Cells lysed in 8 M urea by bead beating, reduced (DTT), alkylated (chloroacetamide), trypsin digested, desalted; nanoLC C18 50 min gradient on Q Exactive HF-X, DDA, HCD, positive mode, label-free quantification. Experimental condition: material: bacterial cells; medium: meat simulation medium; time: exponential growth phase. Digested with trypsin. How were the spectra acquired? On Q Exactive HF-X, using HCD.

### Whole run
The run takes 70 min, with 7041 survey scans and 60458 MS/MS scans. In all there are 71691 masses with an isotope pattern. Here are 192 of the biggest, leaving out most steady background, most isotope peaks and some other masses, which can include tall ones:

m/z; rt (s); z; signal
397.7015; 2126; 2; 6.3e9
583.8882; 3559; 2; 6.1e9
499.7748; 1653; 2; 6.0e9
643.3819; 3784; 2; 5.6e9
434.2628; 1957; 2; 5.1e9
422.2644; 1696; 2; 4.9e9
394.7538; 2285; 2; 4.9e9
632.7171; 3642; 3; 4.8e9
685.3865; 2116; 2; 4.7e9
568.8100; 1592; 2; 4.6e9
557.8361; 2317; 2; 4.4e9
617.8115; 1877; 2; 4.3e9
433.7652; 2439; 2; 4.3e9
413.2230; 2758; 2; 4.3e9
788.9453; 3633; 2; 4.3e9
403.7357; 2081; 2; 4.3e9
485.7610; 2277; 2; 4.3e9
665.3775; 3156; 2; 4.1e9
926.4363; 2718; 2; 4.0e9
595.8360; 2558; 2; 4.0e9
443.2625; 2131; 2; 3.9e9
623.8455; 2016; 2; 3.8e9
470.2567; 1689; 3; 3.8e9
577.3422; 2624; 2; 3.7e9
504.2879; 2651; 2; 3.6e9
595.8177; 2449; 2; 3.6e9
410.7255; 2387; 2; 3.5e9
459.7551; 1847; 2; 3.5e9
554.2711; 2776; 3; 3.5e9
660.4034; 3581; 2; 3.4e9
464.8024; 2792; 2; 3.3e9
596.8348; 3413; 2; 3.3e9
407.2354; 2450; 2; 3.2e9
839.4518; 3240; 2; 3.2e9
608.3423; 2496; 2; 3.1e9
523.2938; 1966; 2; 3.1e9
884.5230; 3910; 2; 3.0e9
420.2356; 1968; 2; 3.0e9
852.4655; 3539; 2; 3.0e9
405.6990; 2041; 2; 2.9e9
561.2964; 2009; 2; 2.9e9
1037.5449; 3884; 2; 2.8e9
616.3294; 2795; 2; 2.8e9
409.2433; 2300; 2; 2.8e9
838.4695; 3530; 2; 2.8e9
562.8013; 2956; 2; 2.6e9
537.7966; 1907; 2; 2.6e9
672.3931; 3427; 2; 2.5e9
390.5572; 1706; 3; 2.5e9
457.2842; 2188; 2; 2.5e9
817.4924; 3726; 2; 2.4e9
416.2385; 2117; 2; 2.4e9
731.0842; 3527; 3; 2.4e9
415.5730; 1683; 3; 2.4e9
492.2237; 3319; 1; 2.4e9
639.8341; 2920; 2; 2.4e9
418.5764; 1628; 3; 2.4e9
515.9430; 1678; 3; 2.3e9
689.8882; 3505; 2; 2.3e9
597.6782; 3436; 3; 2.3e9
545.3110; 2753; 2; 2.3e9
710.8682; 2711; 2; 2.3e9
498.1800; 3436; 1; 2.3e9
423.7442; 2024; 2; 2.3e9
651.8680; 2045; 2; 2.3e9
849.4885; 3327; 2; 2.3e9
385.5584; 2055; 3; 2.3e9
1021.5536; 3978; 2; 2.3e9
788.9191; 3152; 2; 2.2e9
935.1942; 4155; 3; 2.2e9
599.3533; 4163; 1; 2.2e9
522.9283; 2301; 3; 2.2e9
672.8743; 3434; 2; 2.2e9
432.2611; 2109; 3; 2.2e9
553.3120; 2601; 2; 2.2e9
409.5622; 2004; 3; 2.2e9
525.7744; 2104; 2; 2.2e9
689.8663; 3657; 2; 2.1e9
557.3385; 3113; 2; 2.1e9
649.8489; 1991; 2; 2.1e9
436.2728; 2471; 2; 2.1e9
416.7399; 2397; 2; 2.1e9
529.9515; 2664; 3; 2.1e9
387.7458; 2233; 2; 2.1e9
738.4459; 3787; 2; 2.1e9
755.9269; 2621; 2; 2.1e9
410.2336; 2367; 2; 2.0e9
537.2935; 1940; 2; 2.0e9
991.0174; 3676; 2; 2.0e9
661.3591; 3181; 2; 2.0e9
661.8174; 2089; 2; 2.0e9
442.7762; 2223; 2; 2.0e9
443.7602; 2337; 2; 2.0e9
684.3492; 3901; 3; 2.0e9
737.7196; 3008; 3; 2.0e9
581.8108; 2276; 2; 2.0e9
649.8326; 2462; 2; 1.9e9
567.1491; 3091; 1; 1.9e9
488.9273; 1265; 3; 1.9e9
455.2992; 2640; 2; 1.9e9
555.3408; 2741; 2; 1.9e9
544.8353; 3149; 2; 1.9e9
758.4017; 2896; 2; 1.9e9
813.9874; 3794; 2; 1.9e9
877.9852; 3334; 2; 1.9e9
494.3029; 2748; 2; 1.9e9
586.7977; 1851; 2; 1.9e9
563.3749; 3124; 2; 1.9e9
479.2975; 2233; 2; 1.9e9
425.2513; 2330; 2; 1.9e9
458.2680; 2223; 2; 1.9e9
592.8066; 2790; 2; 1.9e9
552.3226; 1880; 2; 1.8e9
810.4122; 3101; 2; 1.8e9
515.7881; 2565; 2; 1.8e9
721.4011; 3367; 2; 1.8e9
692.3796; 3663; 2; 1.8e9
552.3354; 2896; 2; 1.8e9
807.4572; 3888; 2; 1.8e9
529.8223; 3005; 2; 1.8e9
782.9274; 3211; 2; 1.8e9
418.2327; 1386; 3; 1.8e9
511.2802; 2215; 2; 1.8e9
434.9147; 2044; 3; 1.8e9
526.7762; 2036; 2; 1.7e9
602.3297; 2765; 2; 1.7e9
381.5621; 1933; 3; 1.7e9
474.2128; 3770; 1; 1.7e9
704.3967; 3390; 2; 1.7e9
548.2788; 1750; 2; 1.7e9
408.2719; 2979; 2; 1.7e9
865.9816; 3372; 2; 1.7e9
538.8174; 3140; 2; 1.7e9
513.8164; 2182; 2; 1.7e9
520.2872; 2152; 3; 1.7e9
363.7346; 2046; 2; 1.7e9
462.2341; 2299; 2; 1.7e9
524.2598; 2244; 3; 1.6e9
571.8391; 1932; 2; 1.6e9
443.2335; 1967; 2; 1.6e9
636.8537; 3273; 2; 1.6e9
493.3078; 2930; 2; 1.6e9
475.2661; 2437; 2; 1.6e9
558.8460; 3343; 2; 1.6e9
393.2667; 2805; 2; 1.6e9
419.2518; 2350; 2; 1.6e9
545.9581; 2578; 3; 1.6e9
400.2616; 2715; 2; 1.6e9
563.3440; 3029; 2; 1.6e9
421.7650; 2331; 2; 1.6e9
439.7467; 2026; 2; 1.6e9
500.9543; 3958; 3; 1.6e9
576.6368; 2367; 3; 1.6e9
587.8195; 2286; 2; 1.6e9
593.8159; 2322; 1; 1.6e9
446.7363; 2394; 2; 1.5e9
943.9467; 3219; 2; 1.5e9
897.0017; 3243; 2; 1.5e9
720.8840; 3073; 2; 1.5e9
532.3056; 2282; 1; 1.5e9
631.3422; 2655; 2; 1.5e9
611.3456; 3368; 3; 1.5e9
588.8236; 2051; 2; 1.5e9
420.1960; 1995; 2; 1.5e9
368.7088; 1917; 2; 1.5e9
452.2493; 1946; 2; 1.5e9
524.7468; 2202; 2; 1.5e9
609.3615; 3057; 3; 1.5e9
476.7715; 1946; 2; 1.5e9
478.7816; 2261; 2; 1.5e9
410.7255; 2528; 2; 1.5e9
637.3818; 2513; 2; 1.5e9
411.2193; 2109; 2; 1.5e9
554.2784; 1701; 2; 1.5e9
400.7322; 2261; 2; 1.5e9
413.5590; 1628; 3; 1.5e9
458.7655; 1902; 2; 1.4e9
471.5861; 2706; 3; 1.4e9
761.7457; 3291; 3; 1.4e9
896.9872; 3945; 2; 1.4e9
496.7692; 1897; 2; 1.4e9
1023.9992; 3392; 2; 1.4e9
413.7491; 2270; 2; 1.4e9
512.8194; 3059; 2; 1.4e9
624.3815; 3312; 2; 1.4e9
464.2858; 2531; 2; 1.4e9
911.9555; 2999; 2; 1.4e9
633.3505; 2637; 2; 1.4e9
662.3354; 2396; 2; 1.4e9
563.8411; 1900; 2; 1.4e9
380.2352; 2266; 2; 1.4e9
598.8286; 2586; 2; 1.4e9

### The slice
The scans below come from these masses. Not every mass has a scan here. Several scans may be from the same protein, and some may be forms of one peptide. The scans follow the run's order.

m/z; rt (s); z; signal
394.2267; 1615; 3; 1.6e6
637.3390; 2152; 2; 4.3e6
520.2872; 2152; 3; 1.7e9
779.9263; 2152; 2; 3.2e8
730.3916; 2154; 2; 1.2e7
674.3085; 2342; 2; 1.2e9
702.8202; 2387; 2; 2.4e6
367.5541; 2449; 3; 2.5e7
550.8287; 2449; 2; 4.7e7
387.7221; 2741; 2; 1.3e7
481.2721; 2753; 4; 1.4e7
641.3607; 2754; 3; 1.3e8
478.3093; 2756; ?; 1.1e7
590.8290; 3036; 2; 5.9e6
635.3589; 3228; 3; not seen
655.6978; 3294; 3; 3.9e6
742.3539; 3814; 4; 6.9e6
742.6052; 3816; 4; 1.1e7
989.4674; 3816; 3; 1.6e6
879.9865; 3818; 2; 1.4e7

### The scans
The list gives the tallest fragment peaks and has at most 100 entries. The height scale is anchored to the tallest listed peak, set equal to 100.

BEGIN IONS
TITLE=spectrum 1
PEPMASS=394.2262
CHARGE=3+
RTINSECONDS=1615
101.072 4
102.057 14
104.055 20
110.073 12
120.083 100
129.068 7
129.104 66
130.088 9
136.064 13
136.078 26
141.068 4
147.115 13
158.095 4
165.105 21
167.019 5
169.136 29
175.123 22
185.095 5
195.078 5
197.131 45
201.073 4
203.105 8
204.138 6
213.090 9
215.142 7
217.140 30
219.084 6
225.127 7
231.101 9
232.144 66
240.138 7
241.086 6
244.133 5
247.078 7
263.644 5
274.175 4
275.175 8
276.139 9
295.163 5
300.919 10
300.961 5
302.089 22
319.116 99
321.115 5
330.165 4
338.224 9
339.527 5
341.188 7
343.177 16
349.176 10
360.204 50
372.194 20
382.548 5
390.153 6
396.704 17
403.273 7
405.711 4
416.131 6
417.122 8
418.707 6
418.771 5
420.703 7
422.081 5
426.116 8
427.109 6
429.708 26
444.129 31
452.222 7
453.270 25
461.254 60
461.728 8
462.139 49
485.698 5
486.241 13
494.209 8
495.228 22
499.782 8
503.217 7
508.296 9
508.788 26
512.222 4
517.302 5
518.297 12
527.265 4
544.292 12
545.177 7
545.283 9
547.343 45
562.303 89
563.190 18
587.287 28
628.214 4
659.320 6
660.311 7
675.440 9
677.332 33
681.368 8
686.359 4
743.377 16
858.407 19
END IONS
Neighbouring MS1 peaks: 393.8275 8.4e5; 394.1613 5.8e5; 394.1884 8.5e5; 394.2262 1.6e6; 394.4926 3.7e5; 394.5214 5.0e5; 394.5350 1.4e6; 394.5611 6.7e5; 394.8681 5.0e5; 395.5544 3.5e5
Peak labels: 175.123 y_1, 547.343 y_4, 274.175 y_4²⁺, 675.440 y_5, 338.224 y_5²⁺, 453.270 y_7²⁺, 517.302 y_8²⁺, 276.139 b_2, 158.095 y_1-NH3, 508.296 y_8-H2O²⁺, 508.788 y_8-NH3²⁺, 101.072 Imm-Q, 102.057 Imm-E, 120.083 Imm-F
Call: FQTEKPFKR (tentative, 50%)
Source protein: Formate acetyltransferase (CNY62_04630, A0A291KJ35), if the peptide is right

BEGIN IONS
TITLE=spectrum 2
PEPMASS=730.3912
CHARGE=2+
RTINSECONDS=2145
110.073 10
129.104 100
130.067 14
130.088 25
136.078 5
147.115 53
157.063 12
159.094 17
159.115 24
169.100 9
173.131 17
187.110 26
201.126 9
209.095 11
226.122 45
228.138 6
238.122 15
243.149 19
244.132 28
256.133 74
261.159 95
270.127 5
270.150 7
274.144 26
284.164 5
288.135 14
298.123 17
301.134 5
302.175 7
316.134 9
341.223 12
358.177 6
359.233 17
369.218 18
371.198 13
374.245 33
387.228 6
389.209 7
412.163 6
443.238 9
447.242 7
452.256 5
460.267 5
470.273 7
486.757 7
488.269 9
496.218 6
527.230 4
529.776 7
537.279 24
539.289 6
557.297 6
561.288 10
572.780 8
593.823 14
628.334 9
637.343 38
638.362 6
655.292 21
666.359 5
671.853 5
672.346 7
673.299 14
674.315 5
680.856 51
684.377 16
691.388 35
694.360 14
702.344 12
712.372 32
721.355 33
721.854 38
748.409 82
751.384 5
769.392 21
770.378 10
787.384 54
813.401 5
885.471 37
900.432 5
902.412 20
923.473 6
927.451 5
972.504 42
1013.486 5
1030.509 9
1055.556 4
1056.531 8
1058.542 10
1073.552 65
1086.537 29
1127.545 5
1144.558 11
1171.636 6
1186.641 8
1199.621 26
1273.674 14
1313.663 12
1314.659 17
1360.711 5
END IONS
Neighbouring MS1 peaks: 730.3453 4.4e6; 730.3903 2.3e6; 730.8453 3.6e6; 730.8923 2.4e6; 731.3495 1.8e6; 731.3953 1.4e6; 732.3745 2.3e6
Peak labels: 147.115 y_1, 261.159 y_2, 374.245 y_3, 691.388 y_6, 748.409 y_7, 885.471 y_8, 443.238 y_8²⁺, 972.504 y_9, 486.757 y_9²⁺, 1073.552 y_10, 537.279 y_10²⁺, 1186.641 y_11, 593.823 y_11²⁺, 1273.674 y_12, 637.343 y_12²⁺, 1360.711 y_13, 680.856 y_13²⁺, 187.110 b_2, 274.144 b_3, 387.228 b_4, 712.372 b_7, 769.392 b_8, 923.473 b_10, 1086.537 b_11, 1199.621 b_12, 1313.663 b_13, 129.104 y_1-H2O, 130.088 y_1-NH3, 243.149 y_2-H2O, 244.132 y_2-NH3, 1056.531 y_10-NH3, 628.334 y_12-H2O²⁺, 671.853 y_13-H2O²⁺, 672.346 y_13-NH3²⁺, 169.100 b_2-H2O, 256.133 b_3-H2O, 369.218 b_4-H2O, 470.273 b_5-H2O, 557.297 b_6-H2O, 694.360 b_7-H2O, 751.384 b_8-H2O, 159.115 a_2, 359.233 a_4, 684.377 a_7, 1058.542 a_11, 173.131 SI-CO internal, 201.126 SI internal, 228.138 LN internal, 284.164 SIT-H2O internal, 302.175 SIT internal, 389.209 SSIT internal, 110.073 Imm-H, 136.078 Imm-Y, 1314.659 b_13+i
Call: VSSITSHGPGYLNK (firm, 99%)
Source protein: Formate acetyltransferase (CNY62_04630, A0A291KJ35)

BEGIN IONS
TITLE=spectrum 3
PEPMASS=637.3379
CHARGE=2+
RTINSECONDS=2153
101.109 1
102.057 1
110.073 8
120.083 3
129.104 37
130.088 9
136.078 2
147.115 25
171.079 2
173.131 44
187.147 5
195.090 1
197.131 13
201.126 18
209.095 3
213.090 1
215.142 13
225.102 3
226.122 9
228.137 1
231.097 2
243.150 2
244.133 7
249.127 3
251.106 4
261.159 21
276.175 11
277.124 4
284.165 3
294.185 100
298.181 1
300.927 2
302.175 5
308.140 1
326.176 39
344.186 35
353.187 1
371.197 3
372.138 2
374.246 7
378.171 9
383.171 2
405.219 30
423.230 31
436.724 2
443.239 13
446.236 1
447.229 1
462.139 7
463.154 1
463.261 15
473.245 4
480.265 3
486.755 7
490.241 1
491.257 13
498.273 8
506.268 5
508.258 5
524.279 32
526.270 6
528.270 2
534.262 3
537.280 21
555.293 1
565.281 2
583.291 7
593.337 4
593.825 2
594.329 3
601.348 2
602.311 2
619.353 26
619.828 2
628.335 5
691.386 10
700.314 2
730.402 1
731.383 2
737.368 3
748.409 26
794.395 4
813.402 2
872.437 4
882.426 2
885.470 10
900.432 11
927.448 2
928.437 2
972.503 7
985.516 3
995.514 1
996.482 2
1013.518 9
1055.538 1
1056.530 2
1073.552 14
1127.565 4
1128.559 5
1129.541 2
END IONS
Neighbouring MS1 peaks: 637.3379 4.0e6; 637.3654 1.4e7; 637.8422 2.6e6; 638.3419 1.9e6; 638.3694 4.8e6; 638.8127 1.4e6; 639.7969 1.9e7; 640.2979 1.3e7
Relative to scan 2, this peptide measures about 186.11 Da lighter. The two peak together, so the shorter may have broken off the longer in the ion source. The peaks in common include that scan's y_7, y_8, y_8²⁺, y_9, y_9²⁺, y_10, y_10²⁺ and y_11²⁺. Moved by the same mass: scan 2's b_4 to 201.126 (b_2 here), b_7 to 526.270 (b_5 here), b_8 to 583.291 (b_6 here), b_10 to 737.368 (b_8 here), b_11 to 900.432 (b_9 here).
Peak labels: 147.115 y_1, 261.159 y_2, 374.246 y_3, 594.329 y_5, 691.386 y_6, 748.409 y_7, 885.470 y_8, 443.239 y_8²⁺, 972.503 y_9, 486.755 y_9²⁺, 1073.552 y_10, 537.280 y_10²⁺, 593.825 y_11²⁺, 201.126 b_2, 302.175 b_3, 526.270 b_5, 583.291 b_6, 737.368 b_8, 900.432 b_9, 1013.518 b_10, 1127.565 b_11, 129.104 y_1-H2O, 130.088 y_1-NH3, 243.150 y_2-H2O, 244.133 y_2-NH3, 731.383 y_7-NH3, 1055.538 y_10-H2O, 1056.530 y_10-NH3, 528.270 y_10-H2O²⁺, 284.165 b_3-H2O, 371.197 b_4-H2O, 508.258 b_5-H2O, 565.281 b_6-H2O, 882.426 b_9-H2O, 995.514 b_10-H2O, 173.131 a_2, 498.273 a_5, 555.293 a_6, 872.437 a_9, 628.335 p-H2O²⁺, 383.171 TSHG internal, 101.109 Imm-K, 110.073 Imm-H, 136.078 Imm-Y, 1128.559 b_11+i
Call: SITSHGPGYLNK (firm, 99%)
Source protein: Formate acetyltransferase (CNY62_04630, A0A291KJ35)

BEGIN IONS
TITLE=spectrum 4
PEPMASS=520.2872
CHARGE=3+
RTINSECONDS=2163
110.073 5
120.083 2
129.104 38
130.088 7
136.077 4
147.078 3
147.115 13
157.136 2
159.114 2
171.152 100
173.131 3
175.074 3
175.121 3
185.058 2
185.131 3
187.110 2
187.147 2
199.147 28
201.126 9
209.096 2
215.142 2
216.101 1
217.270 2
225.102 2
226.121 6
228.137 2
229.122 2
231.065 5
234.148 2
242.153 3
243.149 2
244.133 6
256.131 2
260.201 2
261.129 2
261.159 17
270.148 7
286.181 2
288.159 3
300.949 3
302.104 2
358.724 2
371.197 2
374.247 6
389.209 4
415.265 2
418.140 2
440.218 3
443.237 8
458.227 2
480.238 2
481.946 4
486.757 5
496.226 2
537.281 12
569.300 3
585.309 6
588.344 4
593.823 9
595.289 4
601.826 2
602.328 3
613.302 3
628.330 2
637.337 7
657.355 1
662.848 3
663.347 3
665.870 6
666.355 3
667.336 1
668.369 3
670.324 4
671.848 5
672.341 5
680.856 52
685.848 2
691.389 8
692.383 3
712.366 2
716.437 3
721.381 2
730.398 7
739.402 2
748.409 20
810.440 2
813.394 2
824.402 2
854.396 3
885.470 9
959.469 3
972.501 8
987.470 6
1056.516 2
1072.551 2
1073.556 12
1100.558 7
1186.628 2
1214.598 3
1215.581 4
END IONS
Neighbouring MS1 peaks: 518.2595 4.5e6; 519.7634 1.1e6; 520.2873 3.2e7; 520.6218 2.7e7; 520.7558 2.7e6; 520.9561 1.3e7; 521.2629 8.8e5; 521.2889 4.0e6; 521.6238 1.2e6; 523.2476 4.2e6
Compared with scan 2, this peptide measures about 99.07 Da heavier. The two peak together, so the shorter may have broken off the longer in the ion source. Shared peaks include scan 2's y_9, y_9²⁺, y_10, y_10²⁺, y_11, y_11²⁺, y_12²⁺ and y_13²⁺. Moved by the same mass: scan 2's b_2 to 286.181 (b_3 here).
Peak labels: 147.115 y_1, 261.159 y_2, 374.247 y_3, 691.389 y_6, 748.409 y_7, 885.470 y_8, 443.237 y_8²⁺, 972.501 y_9, 486.757 y_9²⁺, 1073.556 y_10, 537.281 y_10²⁺, 1186.628 y_11, 593.823 y_11²⁺, 637.337 y_12²⁺, 680.856 y_13²⁺, 730.398 y_14²⁺, 199.147 b_2, 286.181 b_3, 129.104 y_1-H2O, 130.088 y_1-NH3, 243.149 y_2-H2O, 244.133 y_2-NH3, 1056.516 y_10-NH3, 585.309 y_11-NH3²⁺, 628.330 y_12-H2O²⁺, 671.848 y_13-H2O²⁺, 672.341 y_13-NH3²⁺, 721.381 y_14-H2O²⁺, 171.152 a_2, 147.078 SS-CO internal, 159.114 VS-CO internal, 173.131 SI-CO internal, 175.074 SS internal, 187.110 VS internal, 187.147 IT-CO internal, 201.126 SI internal, 215.142 IT internal, 225.102 SH internal, 228.137 LN internal, 270.148 SSI-H2O internal, 288.159 SSI internal, 389.209 SSIT internal, 110.073 Imm-H, 136.077 Imm-Y
Call: VVSSITSHGPGYLNK (firm, 99%)
Source protein: Formate acetyltransferase (CNY62_04630, A0A291KJ35)

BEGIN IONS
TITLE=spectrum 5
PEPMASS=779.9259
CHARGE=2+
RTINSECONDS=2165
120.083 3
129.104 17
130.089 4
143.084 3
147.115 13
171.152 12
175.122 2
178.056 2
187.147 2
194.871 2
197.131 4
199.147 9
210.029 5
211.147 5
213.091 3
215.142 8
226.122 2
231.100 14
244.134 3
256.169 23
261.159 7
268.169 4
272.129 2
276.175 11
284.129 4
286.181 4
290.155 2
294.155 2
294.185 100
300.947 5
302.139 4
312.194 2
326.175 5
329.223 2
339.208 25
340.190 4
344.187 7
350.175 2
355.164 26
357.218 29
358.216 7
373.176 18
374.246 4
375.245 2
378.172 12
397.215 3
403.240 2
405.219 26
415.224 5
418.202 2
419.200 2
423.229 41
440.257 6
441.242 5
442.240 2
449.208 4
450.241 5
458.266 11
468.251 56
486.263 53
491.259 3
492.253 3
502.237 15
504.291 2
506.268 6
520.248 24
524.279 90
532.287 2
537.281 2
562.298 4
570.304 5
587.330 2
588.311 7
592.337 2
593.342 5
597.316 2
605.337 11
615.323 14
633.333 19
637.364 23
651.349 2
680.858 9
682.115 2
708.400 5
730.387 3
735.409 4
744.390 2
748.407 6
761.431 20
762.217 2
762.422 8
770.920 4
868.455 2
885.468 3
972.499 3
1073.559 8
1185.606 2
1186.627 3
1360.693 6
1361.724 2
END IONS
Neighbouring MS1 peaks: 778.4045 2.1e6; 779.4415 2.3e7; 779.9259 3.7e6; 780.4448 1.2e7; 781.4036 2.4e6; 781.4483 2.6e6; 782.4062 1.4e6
Same neutral mass as scan 4, at another charge and at about the same time. Shared peaks include that scan's y_7, y_8, y_9, y_10, y_10²⁺, y_11, y_13²⁺ and y_14²⁺.
Peak labels: 147.115 y_1, 261.159 y_2, 374.246 y_3, 748.407 y_7, 885.468 y_8, 972.499 y_9, 1073.559 y_10, 537.281 y_10²⁺, 1186.627 y_11, 1360.693 y_13, 680.858 y_13²⁺, 730.387 y_14²⁺, 199.147 b_2, 286.181 b_3, 868.455 b_9, 1185.606 b_12, 129.104 y_1-H2O, 130.089 y_1-NH3, 244.134 y_2-NH3, 357.218 y_3-NH3, 268.169 b_3-H2O, 397.215 b_8-H2O²⁺, 171.152 a_2, 770.920 p-H2O²⁺
Call: VVSSITSHGPGYLNK (good, 90%)
Source protein: Formate acetyltransferase (CNY62_04630, A0A291KJ35)

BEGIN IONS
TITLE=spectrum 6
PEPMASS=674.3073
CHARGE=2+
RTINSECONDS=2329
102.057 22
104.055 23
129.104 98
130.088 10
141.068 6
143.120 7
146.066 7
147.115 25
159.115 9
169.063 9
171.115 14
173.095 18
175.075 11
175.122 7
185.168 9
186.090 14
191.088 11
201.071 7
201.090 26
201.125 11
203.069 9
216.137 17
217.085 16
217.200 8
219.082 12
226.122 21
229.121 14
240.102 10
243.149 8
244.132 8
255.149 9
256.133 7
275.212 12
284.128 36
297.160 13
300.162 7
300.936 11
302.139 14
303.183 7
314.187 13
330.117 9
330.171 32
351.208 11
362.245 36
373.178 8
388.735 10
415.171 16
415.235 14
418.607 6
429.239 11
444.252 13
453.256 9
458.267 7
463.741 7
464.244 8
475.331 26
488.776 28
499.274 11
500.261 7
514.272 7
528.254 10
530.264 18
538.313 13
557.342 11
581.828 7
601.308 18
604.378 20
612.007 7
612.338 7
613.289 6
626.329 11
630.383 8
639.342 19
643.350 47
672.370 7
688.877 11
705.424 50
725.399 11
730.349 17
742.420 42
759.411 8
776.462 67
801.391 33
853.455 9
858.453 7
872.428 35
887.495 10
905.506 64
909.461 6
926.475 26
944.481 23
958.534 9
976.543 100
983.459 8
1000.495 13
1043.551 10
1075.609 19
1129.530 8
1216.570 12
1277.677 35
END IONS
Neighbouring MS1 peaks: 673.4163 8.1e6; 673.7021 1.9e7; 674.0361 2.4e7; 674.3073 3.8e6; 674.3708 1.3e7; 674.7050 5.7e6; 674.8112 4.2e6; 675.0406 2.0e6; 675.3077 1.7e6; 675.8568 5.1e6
Peak labels: 147.115 y_1, 351.208 y_3, 514.272 y_4, 601.308 y_5, 730.349 y_6, 801.391 y_7, 872.428 y_8, 1000.495 y_9, 1129.530 y_10, 1216.570 y_11, 219.082 b_2, 129.104 y_1-H2O, 130.088 y_1-NH3, 983.459 y_9-NH3, 201.071 b_2-H2O, 330.117 b_3-H2O, 191.088 a_2, 102.057 Imm-E, 104.055 Imm-M
Call: MSEQAAESYGFK (good, 90%)
Source protein: Formate acetyltransferase (CNY62_04630, A0A291KJ35)

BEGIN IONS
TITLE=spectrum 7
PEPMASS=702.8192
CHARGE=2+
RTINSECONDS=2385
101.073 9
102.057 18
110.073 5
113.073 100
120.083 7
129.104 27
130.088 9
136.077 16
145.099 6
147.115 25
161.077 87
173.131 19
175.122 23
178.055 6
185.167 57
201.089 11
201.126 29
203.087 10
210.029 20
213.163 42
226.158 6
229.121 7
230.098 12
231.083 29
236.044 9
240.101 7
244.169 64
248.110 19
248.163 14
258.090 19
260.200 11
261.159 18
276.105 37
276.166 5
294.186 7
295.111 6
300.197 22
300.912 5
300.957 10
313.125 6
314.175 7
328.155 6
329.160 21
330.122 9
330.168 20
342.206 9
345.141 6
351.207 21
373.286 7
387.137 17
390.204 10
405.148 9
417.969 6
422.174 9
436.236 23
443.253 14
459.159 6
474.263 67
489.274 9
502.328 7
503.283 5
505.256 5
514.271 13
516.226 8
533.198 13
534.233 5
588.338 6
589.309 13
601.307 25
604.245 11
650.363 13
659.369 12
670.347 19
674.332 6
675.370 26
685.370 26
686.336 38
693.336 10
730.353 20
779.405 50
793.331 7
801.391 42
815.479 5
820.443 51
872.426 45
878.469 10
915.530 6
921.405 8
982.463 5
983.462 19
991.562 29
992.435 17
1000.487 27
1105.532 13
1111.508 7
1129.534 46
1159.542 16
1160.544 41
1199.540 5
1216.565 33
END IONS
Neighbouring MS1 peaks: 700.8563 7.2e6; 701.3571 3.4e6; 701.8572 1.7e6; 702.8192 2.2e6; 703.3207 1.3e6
Against scan 6, the neutral mass is about 57.02 Da heavier. Recurring here: that scan's y_4, y_5, y_6, y_7, y_8, y_9, y_10 and y_11. Shifted by that mass: that scan's b_2 to 276.105.
Peak labels: 147.115 y_1, 294.186 y_2, 351.207 y_3, 514.271 y_4, 601.307 y_5, 730.353 y_6, 801.391 y_7, 872.426 y_8, 1000.487 y_9, 1129.534 y_10, 1216.565 y_11, 276.105 b_2, 405.148 b_3, 604.245 b_5, 129.104 y_1-H2O, 130.088 y_1-NH3, 982.463 y_9-H2O, 983.462 y_9-NH3, 1111.508 y_10-H2O, 1199.540 y_11-NH3, 258.090 b_2-H2O, 387.137 b_3-H2O, 161.077 a_1, 248.110 a_2, 101.073 Imm-Q, 102.057 Imm-E, 120.083 Imm-F, 136.077 Imm-Y
Call: [+57.0215]-MSEQAAESYGFK (fair, 75%) or M[+57.0215]SEQAAESYGFK (speculative, 15%)
The site of the modification is ambiguous.
Source protein: Formate acetyltransferase (CNY62_04630, A0A291KJ35)

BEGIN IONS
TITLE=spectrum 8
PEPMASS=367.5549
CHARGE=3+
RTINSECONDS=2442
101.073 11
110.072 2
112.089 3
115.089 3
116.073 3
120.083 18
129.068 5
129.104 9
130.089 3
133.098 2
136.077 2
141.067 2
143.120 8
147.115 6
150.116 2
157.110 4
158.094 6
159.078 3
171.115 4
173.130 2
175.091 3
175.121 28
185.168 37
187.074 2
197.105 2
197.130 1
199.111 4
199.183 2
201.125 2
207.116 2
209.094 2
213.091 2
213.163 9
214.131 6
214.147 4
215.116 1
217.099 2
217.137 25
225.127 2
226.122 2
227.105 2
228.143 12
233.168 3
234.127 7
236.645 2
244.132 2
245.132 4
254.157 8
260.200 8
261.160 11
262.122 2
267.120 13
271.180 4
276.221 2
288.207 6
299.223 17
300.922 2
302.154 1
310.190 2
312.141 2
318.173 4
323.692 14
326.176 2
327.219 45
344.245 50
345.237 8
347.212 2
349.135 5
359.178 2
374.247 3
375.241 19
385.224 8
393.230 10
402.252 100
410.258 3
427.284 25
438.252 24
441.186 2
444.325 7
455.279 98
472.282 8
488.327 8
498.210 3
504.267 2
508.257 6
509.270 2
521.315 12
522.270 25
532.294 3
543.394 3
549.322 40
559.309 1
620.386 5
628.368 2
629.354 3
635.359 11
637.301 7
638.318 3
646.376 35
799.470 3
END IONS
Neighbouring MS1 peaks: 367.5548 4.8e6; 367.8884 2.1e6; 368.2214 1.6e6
Peak labels: 175.121 y_1, 288.207 y_2, 402.252 y_4, 549.322 y_5, 646.376 y_6, 323.692 y_6²⁺, 214.131 b_2, 327.219 b_3, 455.279 b_4, 228.143 b_4²⁺, 157.110 y_1-H2O, 158.094 y_1-NH3, 271.180 y_2-NH3, 385.224 y_4-NH3, 532.294 y_5-NH3, 629.354 y_6-NH3, 197.105 b_2-NH3, 310.190 b_3-NH3, 438.252 b_4-NH3, 299.223 a_3, 427.284 a_4, 143.120 GL-CO internal, 171.115 GL internal, 217.137 PF-CO internal, 226.122 QP internal, 245.132 PF internal, 262.122 FGG internal, 302.154 PFG internal, 359.178 PFGG internal, 101.073 Imm-Q, 112.089 Imm-R-NH3, 120.083 Imm-F
Call: RGLQPFGGIR (firm, 99%)
Source protein: Formate acetyltransferase (CNY62_04630, A0A291KJ35)

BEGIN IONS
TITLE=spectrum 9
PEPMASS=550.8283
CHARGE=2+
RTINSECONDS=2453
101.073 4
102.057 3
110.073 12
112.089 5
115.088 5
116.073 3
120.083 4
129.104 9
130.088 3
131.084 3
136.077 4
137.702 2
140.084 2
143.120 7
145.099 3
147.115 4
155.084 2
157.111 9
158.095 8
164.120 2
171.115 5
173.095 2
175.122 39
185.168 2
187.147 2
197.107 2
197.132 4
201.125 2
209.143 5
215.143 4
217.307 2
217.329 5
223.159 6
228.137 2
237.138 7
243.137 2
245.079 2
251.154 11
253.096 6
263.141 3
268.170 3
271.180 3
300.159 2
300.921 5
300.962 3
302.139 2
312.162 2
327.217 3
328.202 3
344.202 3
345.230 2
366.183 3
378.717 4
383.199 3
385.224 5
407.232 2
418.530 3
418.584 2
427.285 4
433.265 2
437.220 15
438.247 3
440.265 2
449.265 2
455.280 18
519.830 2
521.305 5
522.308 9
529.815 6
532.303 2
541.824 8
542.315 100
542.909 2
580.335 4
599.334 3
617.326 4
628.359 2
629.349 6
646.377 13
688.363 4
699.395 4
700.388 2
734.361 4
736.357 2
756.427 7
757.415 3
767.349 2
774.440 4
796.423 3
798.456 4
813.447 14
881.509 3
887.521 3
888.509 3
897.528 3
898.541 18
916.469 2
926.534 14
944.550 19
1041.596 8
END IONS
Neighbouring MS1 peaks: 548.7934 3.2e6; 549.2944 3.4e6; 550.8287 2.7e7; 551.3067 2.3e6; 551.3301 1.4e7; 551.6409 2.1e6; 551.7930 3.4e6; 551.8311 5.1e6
Same neutral mass as scan 8, at another charge and at about the same time. Recurring here: that scan's b_3, b_4, y_1 and y_6.
Peak labels: 175.122 y_1, 345.230 y_3, 646.377 y_6, 774.440 y_7, 887.521 y_8, 944.550 y_9, 327.217 b_3, 455.280 b_4, 756.427 b_7, 378.717 b_7²⁺, 813.447 b_8, 407.232 b_8²⁺, 926.534 b_9, 157.111 y_1-H2O, 158.095 y_1-NH3, 271.180 y_2-NH3, 328.202 y_3-NH3, 385.224 y_4-NH3, 629.349 y_6-NH3, 757.415 y_7-NH3, 197.107 b_2-NH3, 438.247 b_4-NH3, 796.423 b_8-NH3, 427.285 a_4, 898.541 a_9, 541.824 p-H2O²⁺, 542.315 p-NH3²⁺, 143.120 GL-CO internal, 171.115 GL internal, 228.137 GGI internal, 101.073 Imm-Q, 112.089 Imm-R-NH3, 120.083 Imm-F
Call: RGLQPFGGIR (firm, 99%)
Source protein: Formate acetyltransferase (CNY62_04630, A0A291KJ35)

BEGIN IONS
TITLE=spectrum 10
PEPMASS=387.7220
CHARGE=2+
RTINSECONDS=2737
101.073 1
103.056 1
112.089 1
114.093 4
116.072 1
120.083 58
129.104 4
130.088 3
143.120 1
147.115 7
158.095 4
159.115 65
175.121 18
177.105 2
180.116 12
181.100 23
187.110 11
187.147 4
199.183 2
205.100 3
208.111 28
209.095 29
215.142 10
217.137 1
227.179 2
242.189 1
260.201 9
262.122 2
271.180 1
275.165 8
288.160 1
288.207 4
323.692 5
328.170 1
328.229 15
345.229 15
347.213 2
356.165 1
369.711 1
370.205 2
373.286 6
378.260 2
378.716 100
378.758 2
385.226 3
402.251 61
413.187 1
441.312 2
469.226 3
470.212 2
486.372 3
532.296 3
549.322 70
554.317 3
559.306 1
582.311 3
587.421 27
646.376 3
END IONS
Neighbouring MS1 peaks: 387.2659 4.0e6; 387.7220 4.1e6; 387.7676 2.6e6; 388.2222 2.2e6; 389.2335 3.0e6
Against scan 9, this peptide measures about 326.21 Da lighter. The peaks in common include scan 9's y_1, y_3 and y_6.
Peak labels: 175.121 y_1, 288.207 y_2, 345.229 y_3, 402.251 y_4, 549.322 y_5, 275.165 y_5²⁺, 646.376 y_6, 323.692 y_6²⁺, 158.095 y_1-NH3, 271.180 y_2-NH3, 385.226 y_4-NH3, 532.296 y_5-NH3, 208.111 b_2-H2O, 209.095 b_2-NH3, 356.165 b_3-NH3, 413.187 b_4-NH3, 469.226 b_5-H2O, 470.212 b_5-NH3, 582.311 b_6-H2O, 101.073 a_1, 378.716 p-H2O²⁺, 177.105 FG-CO internal, 205.100 FG internal, 262.122 FGG internal, 112.089 Imm-R-NH3, 120.083 Imm-F
Call: QPFGGIR (firm, 99%)
Source protein: Formate acetyltransferase (CNY62_04630, A0A291KJ35)

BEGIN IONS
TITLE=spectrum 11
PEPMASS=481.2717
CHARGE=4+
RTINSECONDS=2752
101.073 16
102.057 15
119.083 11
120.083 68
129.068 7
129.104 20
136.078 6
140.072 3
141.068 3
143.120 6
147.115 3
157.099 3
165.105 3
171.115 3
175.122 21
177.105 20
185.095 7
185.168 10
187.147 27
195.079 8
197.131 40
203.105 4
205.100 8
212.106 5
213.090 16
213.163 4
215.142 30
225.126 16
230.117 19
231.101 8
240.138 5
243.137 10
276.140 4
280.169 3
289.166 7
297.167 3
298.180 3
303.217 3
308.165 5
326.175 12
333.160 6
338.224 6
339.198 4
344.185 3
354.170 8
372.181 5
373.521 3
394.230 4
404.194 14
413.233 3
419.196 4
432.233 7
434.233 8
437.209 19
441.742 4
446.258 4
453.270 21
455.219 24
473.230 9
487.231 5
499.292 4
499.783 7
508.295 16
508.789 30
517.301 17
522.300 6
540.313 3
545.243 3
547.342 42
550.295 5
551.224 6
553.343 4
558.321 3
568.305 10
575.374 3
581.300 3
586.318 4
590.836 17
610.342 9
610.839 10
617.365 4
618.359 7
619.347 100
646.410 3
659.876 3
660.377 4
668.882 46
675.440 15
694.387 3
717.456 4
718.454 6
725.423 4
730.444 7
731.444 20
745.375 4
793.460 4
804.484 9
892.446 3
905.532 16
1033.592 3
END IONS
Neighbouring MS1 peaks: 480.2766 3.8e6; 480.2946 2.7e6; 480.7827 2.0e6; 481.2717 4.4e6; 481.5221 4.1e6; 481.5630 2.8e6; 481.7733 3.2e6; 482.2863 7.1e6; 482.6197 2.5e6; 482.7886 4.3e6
Peak labels: 175.122 y_1, 303.217 y_2, 547.342 y_4, 675.440 y_5, 338.224 y_5²⁺, 804.484 y_6, 905.532 y_7, 453.270 y_7²⁺, 1033.592 y_8, 517.301 y_8²⁺, 590.836 y_9²⁺, 619.347 y_10²⁺, 413.233 y_10³⁺, 668.882 y_11²⁺, 446.258 y_11³⁺, 725.423 y_12²⁺, 243.137 b_2, 372.181 b_3, 473.230 b_4, 586.318 b_5, 394.230 y_6-NH3²⁺, 508.295 y_8-H2O²⁺, 508.789 y_8-NH3²⁺, 610.342 y_10-H2O²⁺, 610.839 y_10-NH3²⁺, 659.876 y_11-H2O²⁺, 225.126 b_2-H2O, 354.170 b_3-H2O, 455.219 b_4-H2O, 568.305 b_5-H2O, 102.057 a_1, 215.142 a_2, 344.185 a_3, 558.321 a_5, 129.104 VG-CO internal, 157.099 VG internal, 177.105 GF-CO internal, 185.168 IV-CO internal, 203.105 ET-CO internal, 205.100 GF internal, 212.106 QT-H2O internal, 213.090 ET-H2O internal, 213.163 IV internal, 230.117 QT internal, 231.101 ET internal, 276.140 FQ internal, 333.160 GFQ internal, 432.233 VGFQ internal, 101.073 Imm-Q, 120.083 Imm-F, 660.377 y_11-H2O²⁺+i
Call: ELETIVGFQTEKPFKR (firm, 99%)
Source protein: Formate acetyltransferase (CNY62_04630, A0A291KJ35)

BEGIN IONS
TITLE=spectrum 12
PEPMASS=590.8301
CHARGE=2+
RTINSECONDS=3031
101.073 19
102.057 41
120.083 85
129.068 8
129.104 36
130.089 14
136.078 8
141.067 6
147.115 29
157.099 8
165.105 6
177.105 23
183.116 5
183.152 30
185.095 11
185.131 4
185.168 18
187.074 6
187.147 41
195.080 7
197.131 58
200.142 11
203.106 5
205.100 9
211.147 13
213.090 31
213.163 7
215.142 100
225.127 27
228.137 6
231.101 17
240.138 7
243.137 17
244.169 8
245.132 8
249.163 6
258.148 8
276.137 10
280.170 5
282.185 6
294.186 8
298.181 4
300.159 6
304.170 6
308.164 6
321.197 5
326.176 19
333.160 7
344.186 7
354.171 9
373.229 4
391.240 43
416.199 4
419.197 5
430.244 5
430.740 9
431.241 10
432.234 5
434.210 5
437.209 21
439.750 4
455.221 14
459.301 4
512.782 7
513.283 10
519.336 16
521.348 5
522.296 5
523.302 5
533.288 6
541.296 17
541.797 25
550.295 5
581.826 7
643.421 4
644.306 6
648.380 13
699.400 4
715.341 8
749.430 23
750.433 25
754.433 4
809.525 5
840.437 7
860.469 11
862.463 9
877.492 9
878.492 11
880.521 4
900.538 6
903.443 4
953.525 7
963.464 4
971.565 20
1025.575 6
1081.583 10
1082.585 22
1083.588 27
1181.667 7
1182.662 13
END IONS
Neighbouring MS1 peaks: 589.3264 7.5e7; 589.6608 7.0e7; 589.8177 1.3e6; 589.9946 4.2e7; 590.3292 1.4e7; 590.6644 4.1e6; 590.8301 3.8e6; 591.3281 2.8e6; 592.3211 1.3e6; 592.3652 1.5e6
Peak labels: 147.115 y_1, 294.186 y_2, 391.240 y_3, 519.336 y_4, 648.380 y_5, 749.430 y_6, 877.492 y_7, 512.782 y_8²⁺, 1081.583 y_9, 541.296 y_9²⁺, 157.099 b_2, 304.170 b_3, 432.234 b_4, 130.089 y_1-NH3, 373.229 y_3-H2O, 860.469 y_7-NH3, 430.244 y_7-H2O²⁺, 129.104 a_2, 581.826 p-H2O²⁺, 333.160 GFQ internal, 434.210 GFQT internal, 101.073 Imm-Q, 102.057 Imm-E, 120.083 Imm-F
Call: VGFQTEKPFK (firm, 99%)
Source protein: Formate acetyltransferase (CNY62_04630, A0A291KJ35)

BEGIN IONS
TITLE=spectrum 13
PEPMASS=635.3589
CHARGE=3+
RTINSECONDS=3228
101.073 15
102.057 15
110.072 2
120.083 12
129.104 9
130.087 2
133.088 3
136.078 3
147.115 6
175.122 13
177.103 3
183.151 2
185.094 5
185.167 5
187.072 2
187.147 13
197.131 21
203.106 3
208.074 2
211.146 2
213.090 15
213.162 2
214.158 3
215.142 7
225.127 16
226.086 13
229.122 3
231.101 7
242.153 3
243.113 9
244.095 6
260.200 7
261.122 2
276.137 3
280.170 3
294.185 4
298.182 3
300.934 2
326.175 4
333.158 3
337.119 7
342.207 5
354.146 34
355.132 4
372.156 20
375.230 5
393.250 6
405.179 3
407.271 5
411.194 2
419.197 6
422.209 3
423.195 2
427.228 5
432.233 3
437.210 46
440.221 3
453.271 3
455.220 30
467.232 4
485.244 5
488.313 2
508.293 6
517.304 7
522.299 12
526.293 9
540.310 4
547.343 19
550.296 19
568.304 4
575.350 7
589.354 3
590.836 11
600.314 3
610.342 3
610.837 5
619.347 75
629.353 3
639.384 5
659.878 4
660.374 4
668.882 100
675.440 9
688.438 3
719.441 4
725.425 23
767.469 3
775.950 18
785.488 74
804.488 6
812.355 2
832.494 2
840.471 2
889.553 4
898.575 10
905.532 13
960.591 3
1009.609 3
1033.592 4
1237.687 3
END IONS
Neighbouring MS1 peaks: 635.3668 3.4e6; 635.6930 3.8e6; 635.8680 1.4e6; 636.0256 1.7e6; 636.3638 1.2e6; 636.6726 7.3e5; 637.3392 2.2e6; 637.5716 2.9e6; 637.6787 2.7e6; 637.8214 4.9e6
Relative to scan 11, this peptide measures about 18.00 Da lighter. Recurring here: scan 11's y_7, y_7²⁺, y_8, y_8²⁺, y_9²⁺, y_10²⁺, y_11²⁺ and y_12²⁺. Moved by the same mass: scan 11's b_4 to 455.220, b_5 to 568.304.
Peak labels: 175.122 y_1, 547.343 y_4, 675.440 y_5, 804.488 y_6, 905.532 y_7, 453.271 y_7²⁺, 1033.592 y_8, 517.304 y_8²⁺, 590.836 y_9²⁺, 1237.687 y_10, 619.347 y_10²⁺, 668.882 y_11²⁺, 725.425 y_12²⁺, 775.950 y_13²⁺, 840.471 y_14²⁺, 225.127 b_2, 455.220 b_4, 568.304 b_5, 508.293 y_8-H2O²⁺, 610.342 y_10-H2O²⁺, 610.837 y_10-NH3²⁺, 659.878 y_11-H2O²⁺, 660.374 y_11-NH3²⁺, 437.210 b_4-H2O, 550.296 b_5-H2O, 197.131 a_2, 326.175 a_3, 427.228 a_4, 540.310 a_5, 629.353 p-H2O³⁺, 185.167 IV-CO internal, 187.147 TI-CO internal, 203.106 ET-CO internal, 213.090 ET-H2O internal, 213.162 IV internal, 215.142 TI internal, 231.101 ET internal, 276.137 FQ internal, 333.158 GFQ internal, 432.233 VGFQ internal, 101.073 Imm-Q, 102.057 Imm-E, 120.083 Imm-F
Call: E[-18.0106]LETIVGFQTEKPFKR (fair, 80%) or ELE[-18.0106]TIVGFQTEKPFKR (speculative, 10%)
The site of the modification is ambiguous.
Source protein: Formate acetyltransferase (CNY62_04630, A0A291KJ35)

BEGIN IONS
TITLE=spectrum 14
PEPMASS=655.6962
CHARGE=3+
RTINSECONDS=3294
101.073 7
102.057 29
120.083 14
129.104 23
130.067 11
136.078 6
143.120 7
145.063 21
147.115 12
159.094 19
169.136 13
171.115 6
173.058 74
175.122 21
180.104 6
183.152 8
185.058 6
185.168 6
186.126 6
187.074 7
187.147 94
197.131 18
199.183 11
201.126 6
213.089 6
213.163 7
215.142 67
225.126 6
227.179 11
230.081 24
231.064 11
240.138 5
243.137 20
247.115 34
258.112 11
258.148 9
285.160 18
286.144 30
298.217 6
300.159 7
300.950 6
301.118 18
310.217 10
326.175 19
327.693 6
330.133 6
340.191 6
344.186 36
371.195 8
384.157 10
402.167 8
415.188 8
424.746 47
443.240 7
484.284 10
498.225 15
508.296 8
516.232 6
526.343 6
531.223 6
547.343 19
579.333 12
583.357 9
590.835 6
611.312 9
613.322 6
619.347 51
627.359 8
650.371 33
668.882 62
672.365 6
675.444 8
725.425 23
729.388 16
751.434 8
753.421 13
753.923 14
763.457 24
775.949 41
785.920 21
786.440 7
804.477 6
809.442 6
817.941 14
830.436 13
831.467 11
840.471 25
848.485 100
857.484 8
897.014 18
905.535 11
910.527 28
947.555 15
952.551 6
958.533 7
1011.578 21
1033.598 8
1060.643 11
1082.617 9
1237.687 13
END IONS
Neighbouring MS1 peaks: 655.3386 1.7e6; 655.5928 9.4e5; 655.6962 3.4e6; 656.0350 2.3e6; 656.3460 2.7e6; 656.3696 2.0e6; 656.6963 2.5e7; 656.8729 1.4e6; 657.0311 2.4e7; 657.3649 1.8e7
Compared with scan 11, the neutral mass is about 43.01 Da heavier. The peaks in common include that scan's y_5, y_6, y_7, y_8, y_9²⁺, y_10²⁺, y_11²⁺ and y_12²⁺. Shifted by that mass: that scan's b_2 to 286.144, b_3 to 415.188.
Peak labels: 175.122 y_1, 547.343 y_4, 675.444 y_5, 804.477 y_6, 905.535 y_7, 1033.598 y_8, 590.835 y_9²⁺, 1237.687 y_10, 619.347 y_10²⁺, 668.882 y_11²⁺, 725.425 y_12²⁺, 775.949 y_13²⁺, 840.471 y_14²⁺, 897.014 y_15²⁺, 173.058 b_1, 286.144 b_2, 415.188 b_3, 508.296 y_8-H2O²⁺, 831.467 y_14-H2O²⁺, 498.225 b_4-H2O, 611.312 b_5-H2O, 145.063 a_1, 258.148 a_2, 326.175 LET-H2O internal, 344.186 LET internal, 101.073 Imm-Q, 102.057 Imm-E, 120.083 Imm-F
Call: [+43.0058]-ELETIVGFQTEKPFKR (good, 90%)
Source protein: Formate acetyltransferase (CNY62_04630, A0A291KJ35)

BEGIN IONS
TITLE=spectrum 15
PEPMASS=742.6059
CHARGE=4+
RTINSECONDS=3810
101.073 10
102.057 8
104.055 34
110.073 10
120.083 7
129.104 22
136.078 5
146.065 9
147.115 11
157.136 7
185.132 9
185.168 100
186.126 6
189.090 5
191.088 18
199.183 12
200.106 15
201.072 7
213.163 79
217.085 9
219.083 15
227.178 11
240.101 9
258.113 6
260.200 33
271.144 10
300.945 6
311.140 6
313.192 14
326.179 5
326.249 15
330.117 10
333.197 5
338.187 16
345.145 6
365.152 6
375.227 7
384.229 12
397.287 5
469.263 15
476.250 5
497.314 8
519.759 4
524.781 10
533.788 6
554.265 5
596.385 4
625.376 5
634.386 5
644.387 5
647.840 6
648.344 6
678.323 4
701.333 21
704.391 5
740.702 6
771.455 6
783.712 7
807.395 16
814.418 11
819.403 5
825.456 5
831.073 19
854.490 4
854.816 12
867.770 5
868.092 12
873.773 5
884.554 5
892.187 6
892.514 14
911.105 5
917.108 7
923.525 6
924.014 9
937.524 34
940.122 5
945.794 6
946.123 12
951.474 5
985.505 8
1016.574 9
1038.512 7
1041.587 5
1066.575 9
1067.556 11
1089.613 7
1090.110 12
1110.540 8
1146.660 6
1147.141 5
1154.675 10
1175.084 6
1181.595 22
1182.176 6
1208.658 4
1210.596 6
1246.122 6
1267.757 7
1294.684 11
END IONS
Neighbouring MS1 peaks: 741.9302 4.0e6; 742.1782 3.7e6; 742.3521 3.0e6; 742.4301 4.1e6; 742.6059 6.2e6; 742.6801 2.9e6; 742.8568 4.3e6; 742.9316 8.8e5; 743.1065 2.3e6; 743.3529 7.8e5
Peak labels: 338.187 y_2, 554.265 y_4, 701.333 y_5, 814.418 y_6, 951.474 y_7, 476.250 y_7²⁺, 1038.512 y_8, 519.759 y_8²⁺, 819.403 y_13²⁺, 985.505 y_16²⁺, 1110.540 y_18²⁺, 740.702 y_18³⁺, 1175.084 y_19²⁺, 783.712 y_19³⁺, 1210.596 y_20²⁺, 807.395 y_20³⁺, 1246.122 y_21²⁺, 831.073 y_21³⁺, 945.794 y_24³⁺, 219.083 b_2, 201.072 b_2-H2O, 330.117 b_3-H2O, 191.088 a_2, 271.144 QAA internal, 333.197 GFK internal, 345.145 SEQ internal, 101.073 Imm-Q, 102.057 Imm-E, 104.055 Imm-M, 110.073 Imm-H, 120.083 Imm-F, 136.078 Imm-Y, 946.123 y_24³⁺+i
Call: MSEQAAESYGFKIDEEISHIFSEYR as its M+1 isotope (firm, 98%)
Source protein: Formate acetyltransferase (CNY62_04630, A0A291KJ35)

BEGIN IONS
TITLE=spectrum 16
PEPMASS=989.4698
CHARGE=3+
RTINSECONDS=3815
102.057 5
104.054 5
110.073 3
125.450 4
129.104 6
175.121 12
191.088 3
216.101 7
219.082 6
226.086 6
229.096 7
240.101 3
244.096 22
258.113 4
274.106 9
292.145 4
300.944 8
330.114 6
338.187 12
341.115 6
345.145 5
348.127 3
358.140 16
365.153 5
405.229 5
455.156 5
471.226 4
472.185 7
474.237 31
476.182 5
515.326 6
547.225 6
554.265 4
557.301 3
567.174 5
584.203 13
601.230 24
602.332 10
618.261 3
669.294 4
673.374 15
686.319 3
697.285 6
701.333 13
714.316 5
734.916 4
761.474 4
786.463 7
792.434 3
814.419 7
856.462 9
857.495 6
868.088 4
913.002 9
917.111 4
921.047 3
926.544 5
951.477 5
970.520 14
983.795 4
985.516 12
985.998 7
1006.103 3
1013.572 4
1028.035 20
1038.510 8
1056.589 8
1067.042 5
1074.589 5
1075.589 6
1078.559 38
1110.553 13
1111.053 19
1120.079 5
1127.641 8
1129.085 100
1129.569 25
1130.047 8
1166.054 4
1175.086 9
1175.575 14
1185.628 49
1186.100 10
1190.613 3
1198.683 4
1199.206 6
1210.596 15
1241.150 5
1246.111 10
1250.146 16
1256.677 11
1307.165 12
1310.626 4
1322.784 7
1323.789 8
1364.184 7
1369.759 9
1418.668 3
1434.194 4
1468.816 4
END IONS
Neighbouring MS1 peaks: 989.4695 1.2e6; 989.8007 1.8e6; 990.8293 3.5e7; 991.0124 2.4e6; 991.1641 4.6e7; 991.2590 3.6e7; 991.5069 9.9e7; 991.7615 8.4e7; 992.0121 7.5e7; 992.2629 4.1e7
Peak labels: 175.121 y_1, 338.187 y_2, 554.265 y_4, 701.333 y_5, 814.419 y_6, 951.477 y_7, 1038.510 y_8, 1067.042 y_17²⁺, 1110.553 y_18²⁺, 1210.596 y_20²⁺, 1246.111 y_21²⁺, 219.082 b_2, 348.127 b_3, 476.182 b_4, 547.225 b_5, 618.261 b_6, 1166.054 y_19-H2O²⁺, 330.114 b_3-H2O, 601.230 b_6-NH3, 191.088 a_2, 983.795 p-NH3³⁺, 102.057 Imm-E, 104.054 Imm-M, 110.073 Imm-H, 1111.053 y_18²⁺+i
Call: MSEQAAESYGFKIDEEISHIFSEYR (firm, 99%)
Source protein: Formate acetyltransferase (CNY62_04630, A0A291KJ35)

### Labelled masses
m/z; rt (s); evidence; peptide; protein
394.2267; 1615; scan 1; FQTEKPFKR (only a guess); Formate acetyltransferase (A0A291KJ35), if the peptide is right
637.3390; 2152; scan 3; SITSHGPGYLNK; Formate acetyltransferase (A0A291KJ35)
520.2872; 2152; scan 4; VVSSITSHGPGYLNK; Formate acetyltransferase (A0A291KJ35)
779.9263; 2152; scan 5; VVSSITSHGPGYLNK; Formate acetyltransferase (A0A291KJ35)
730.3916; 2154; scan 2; VSSITSHGPGYLNK; Formate acetyltransferase (A0A291KJ35)
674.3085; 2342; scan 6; MSEQAAESYGFK; Formate acetyltransferase (A0A291KJ35)
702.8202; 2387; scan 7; [+57.0215]-MSEQAAESYGFK (site uncertain); Formate acetyltransferase (A0A291KJ35)
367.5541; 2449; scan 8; RGLQPFGGIR; Formate acetyltransferase (A0A291KJ35)
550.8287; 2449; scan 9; RGLQPFGGIR; Formate acetyltransferase (A0A291KJ35)
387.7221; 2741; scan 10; QPFGGIR; Formate acetyltransferase (A0A291KJ35)
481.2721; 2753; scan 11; ELETIVGFQTEKPFKR; Formate acetyltransferase (A0A291KJ35)
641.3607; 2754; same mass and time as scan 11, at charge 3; ELETIVGFQTEKPFKR; Formate acetyltransferase (A0A291KJ35)
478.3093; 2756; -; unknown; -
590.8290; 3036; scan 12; VGFQTEKPFK; Formate acetyltransferase (A0A291KJ35)
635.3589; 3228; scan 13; E[-18.0106]LETIVGFQTEKPFKR (site uncertain); Formate acetyltransferase (A0A291KJ35)
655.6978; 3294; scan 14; [+43.0058]-ELETIVGFQTEKPFKR; Formate acetyltransferase (A0A291KJ35)
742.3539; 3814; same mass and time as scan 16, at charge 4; MSEQAAESYGFKIDEEISHIFSEYR; Formate acetyltransferase (A0A291KJ35)
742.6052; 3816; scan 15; MSEQAAESYGFKIDEEISHIFSEYR as its M+1 isotope; Formate acetyltransferase (A0A291KJ35)
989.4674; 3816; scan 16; MSEQAAESYGFKIDEEISHIFSEYR; Formate acetyltransferase (A0A291KJ35)
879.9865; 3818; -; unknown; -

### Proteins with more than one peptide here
- Scans 2, 3, 4, 5, 6, 7, 8, 9, 10, 11, 12, 13, 14, 15 and 16: 9 peptides of Formate acetyltransferase (CNY62_04630, A0A291KJ35). These scans cover residues 78-142 of its 750 residues. Scan 1 may belong here too.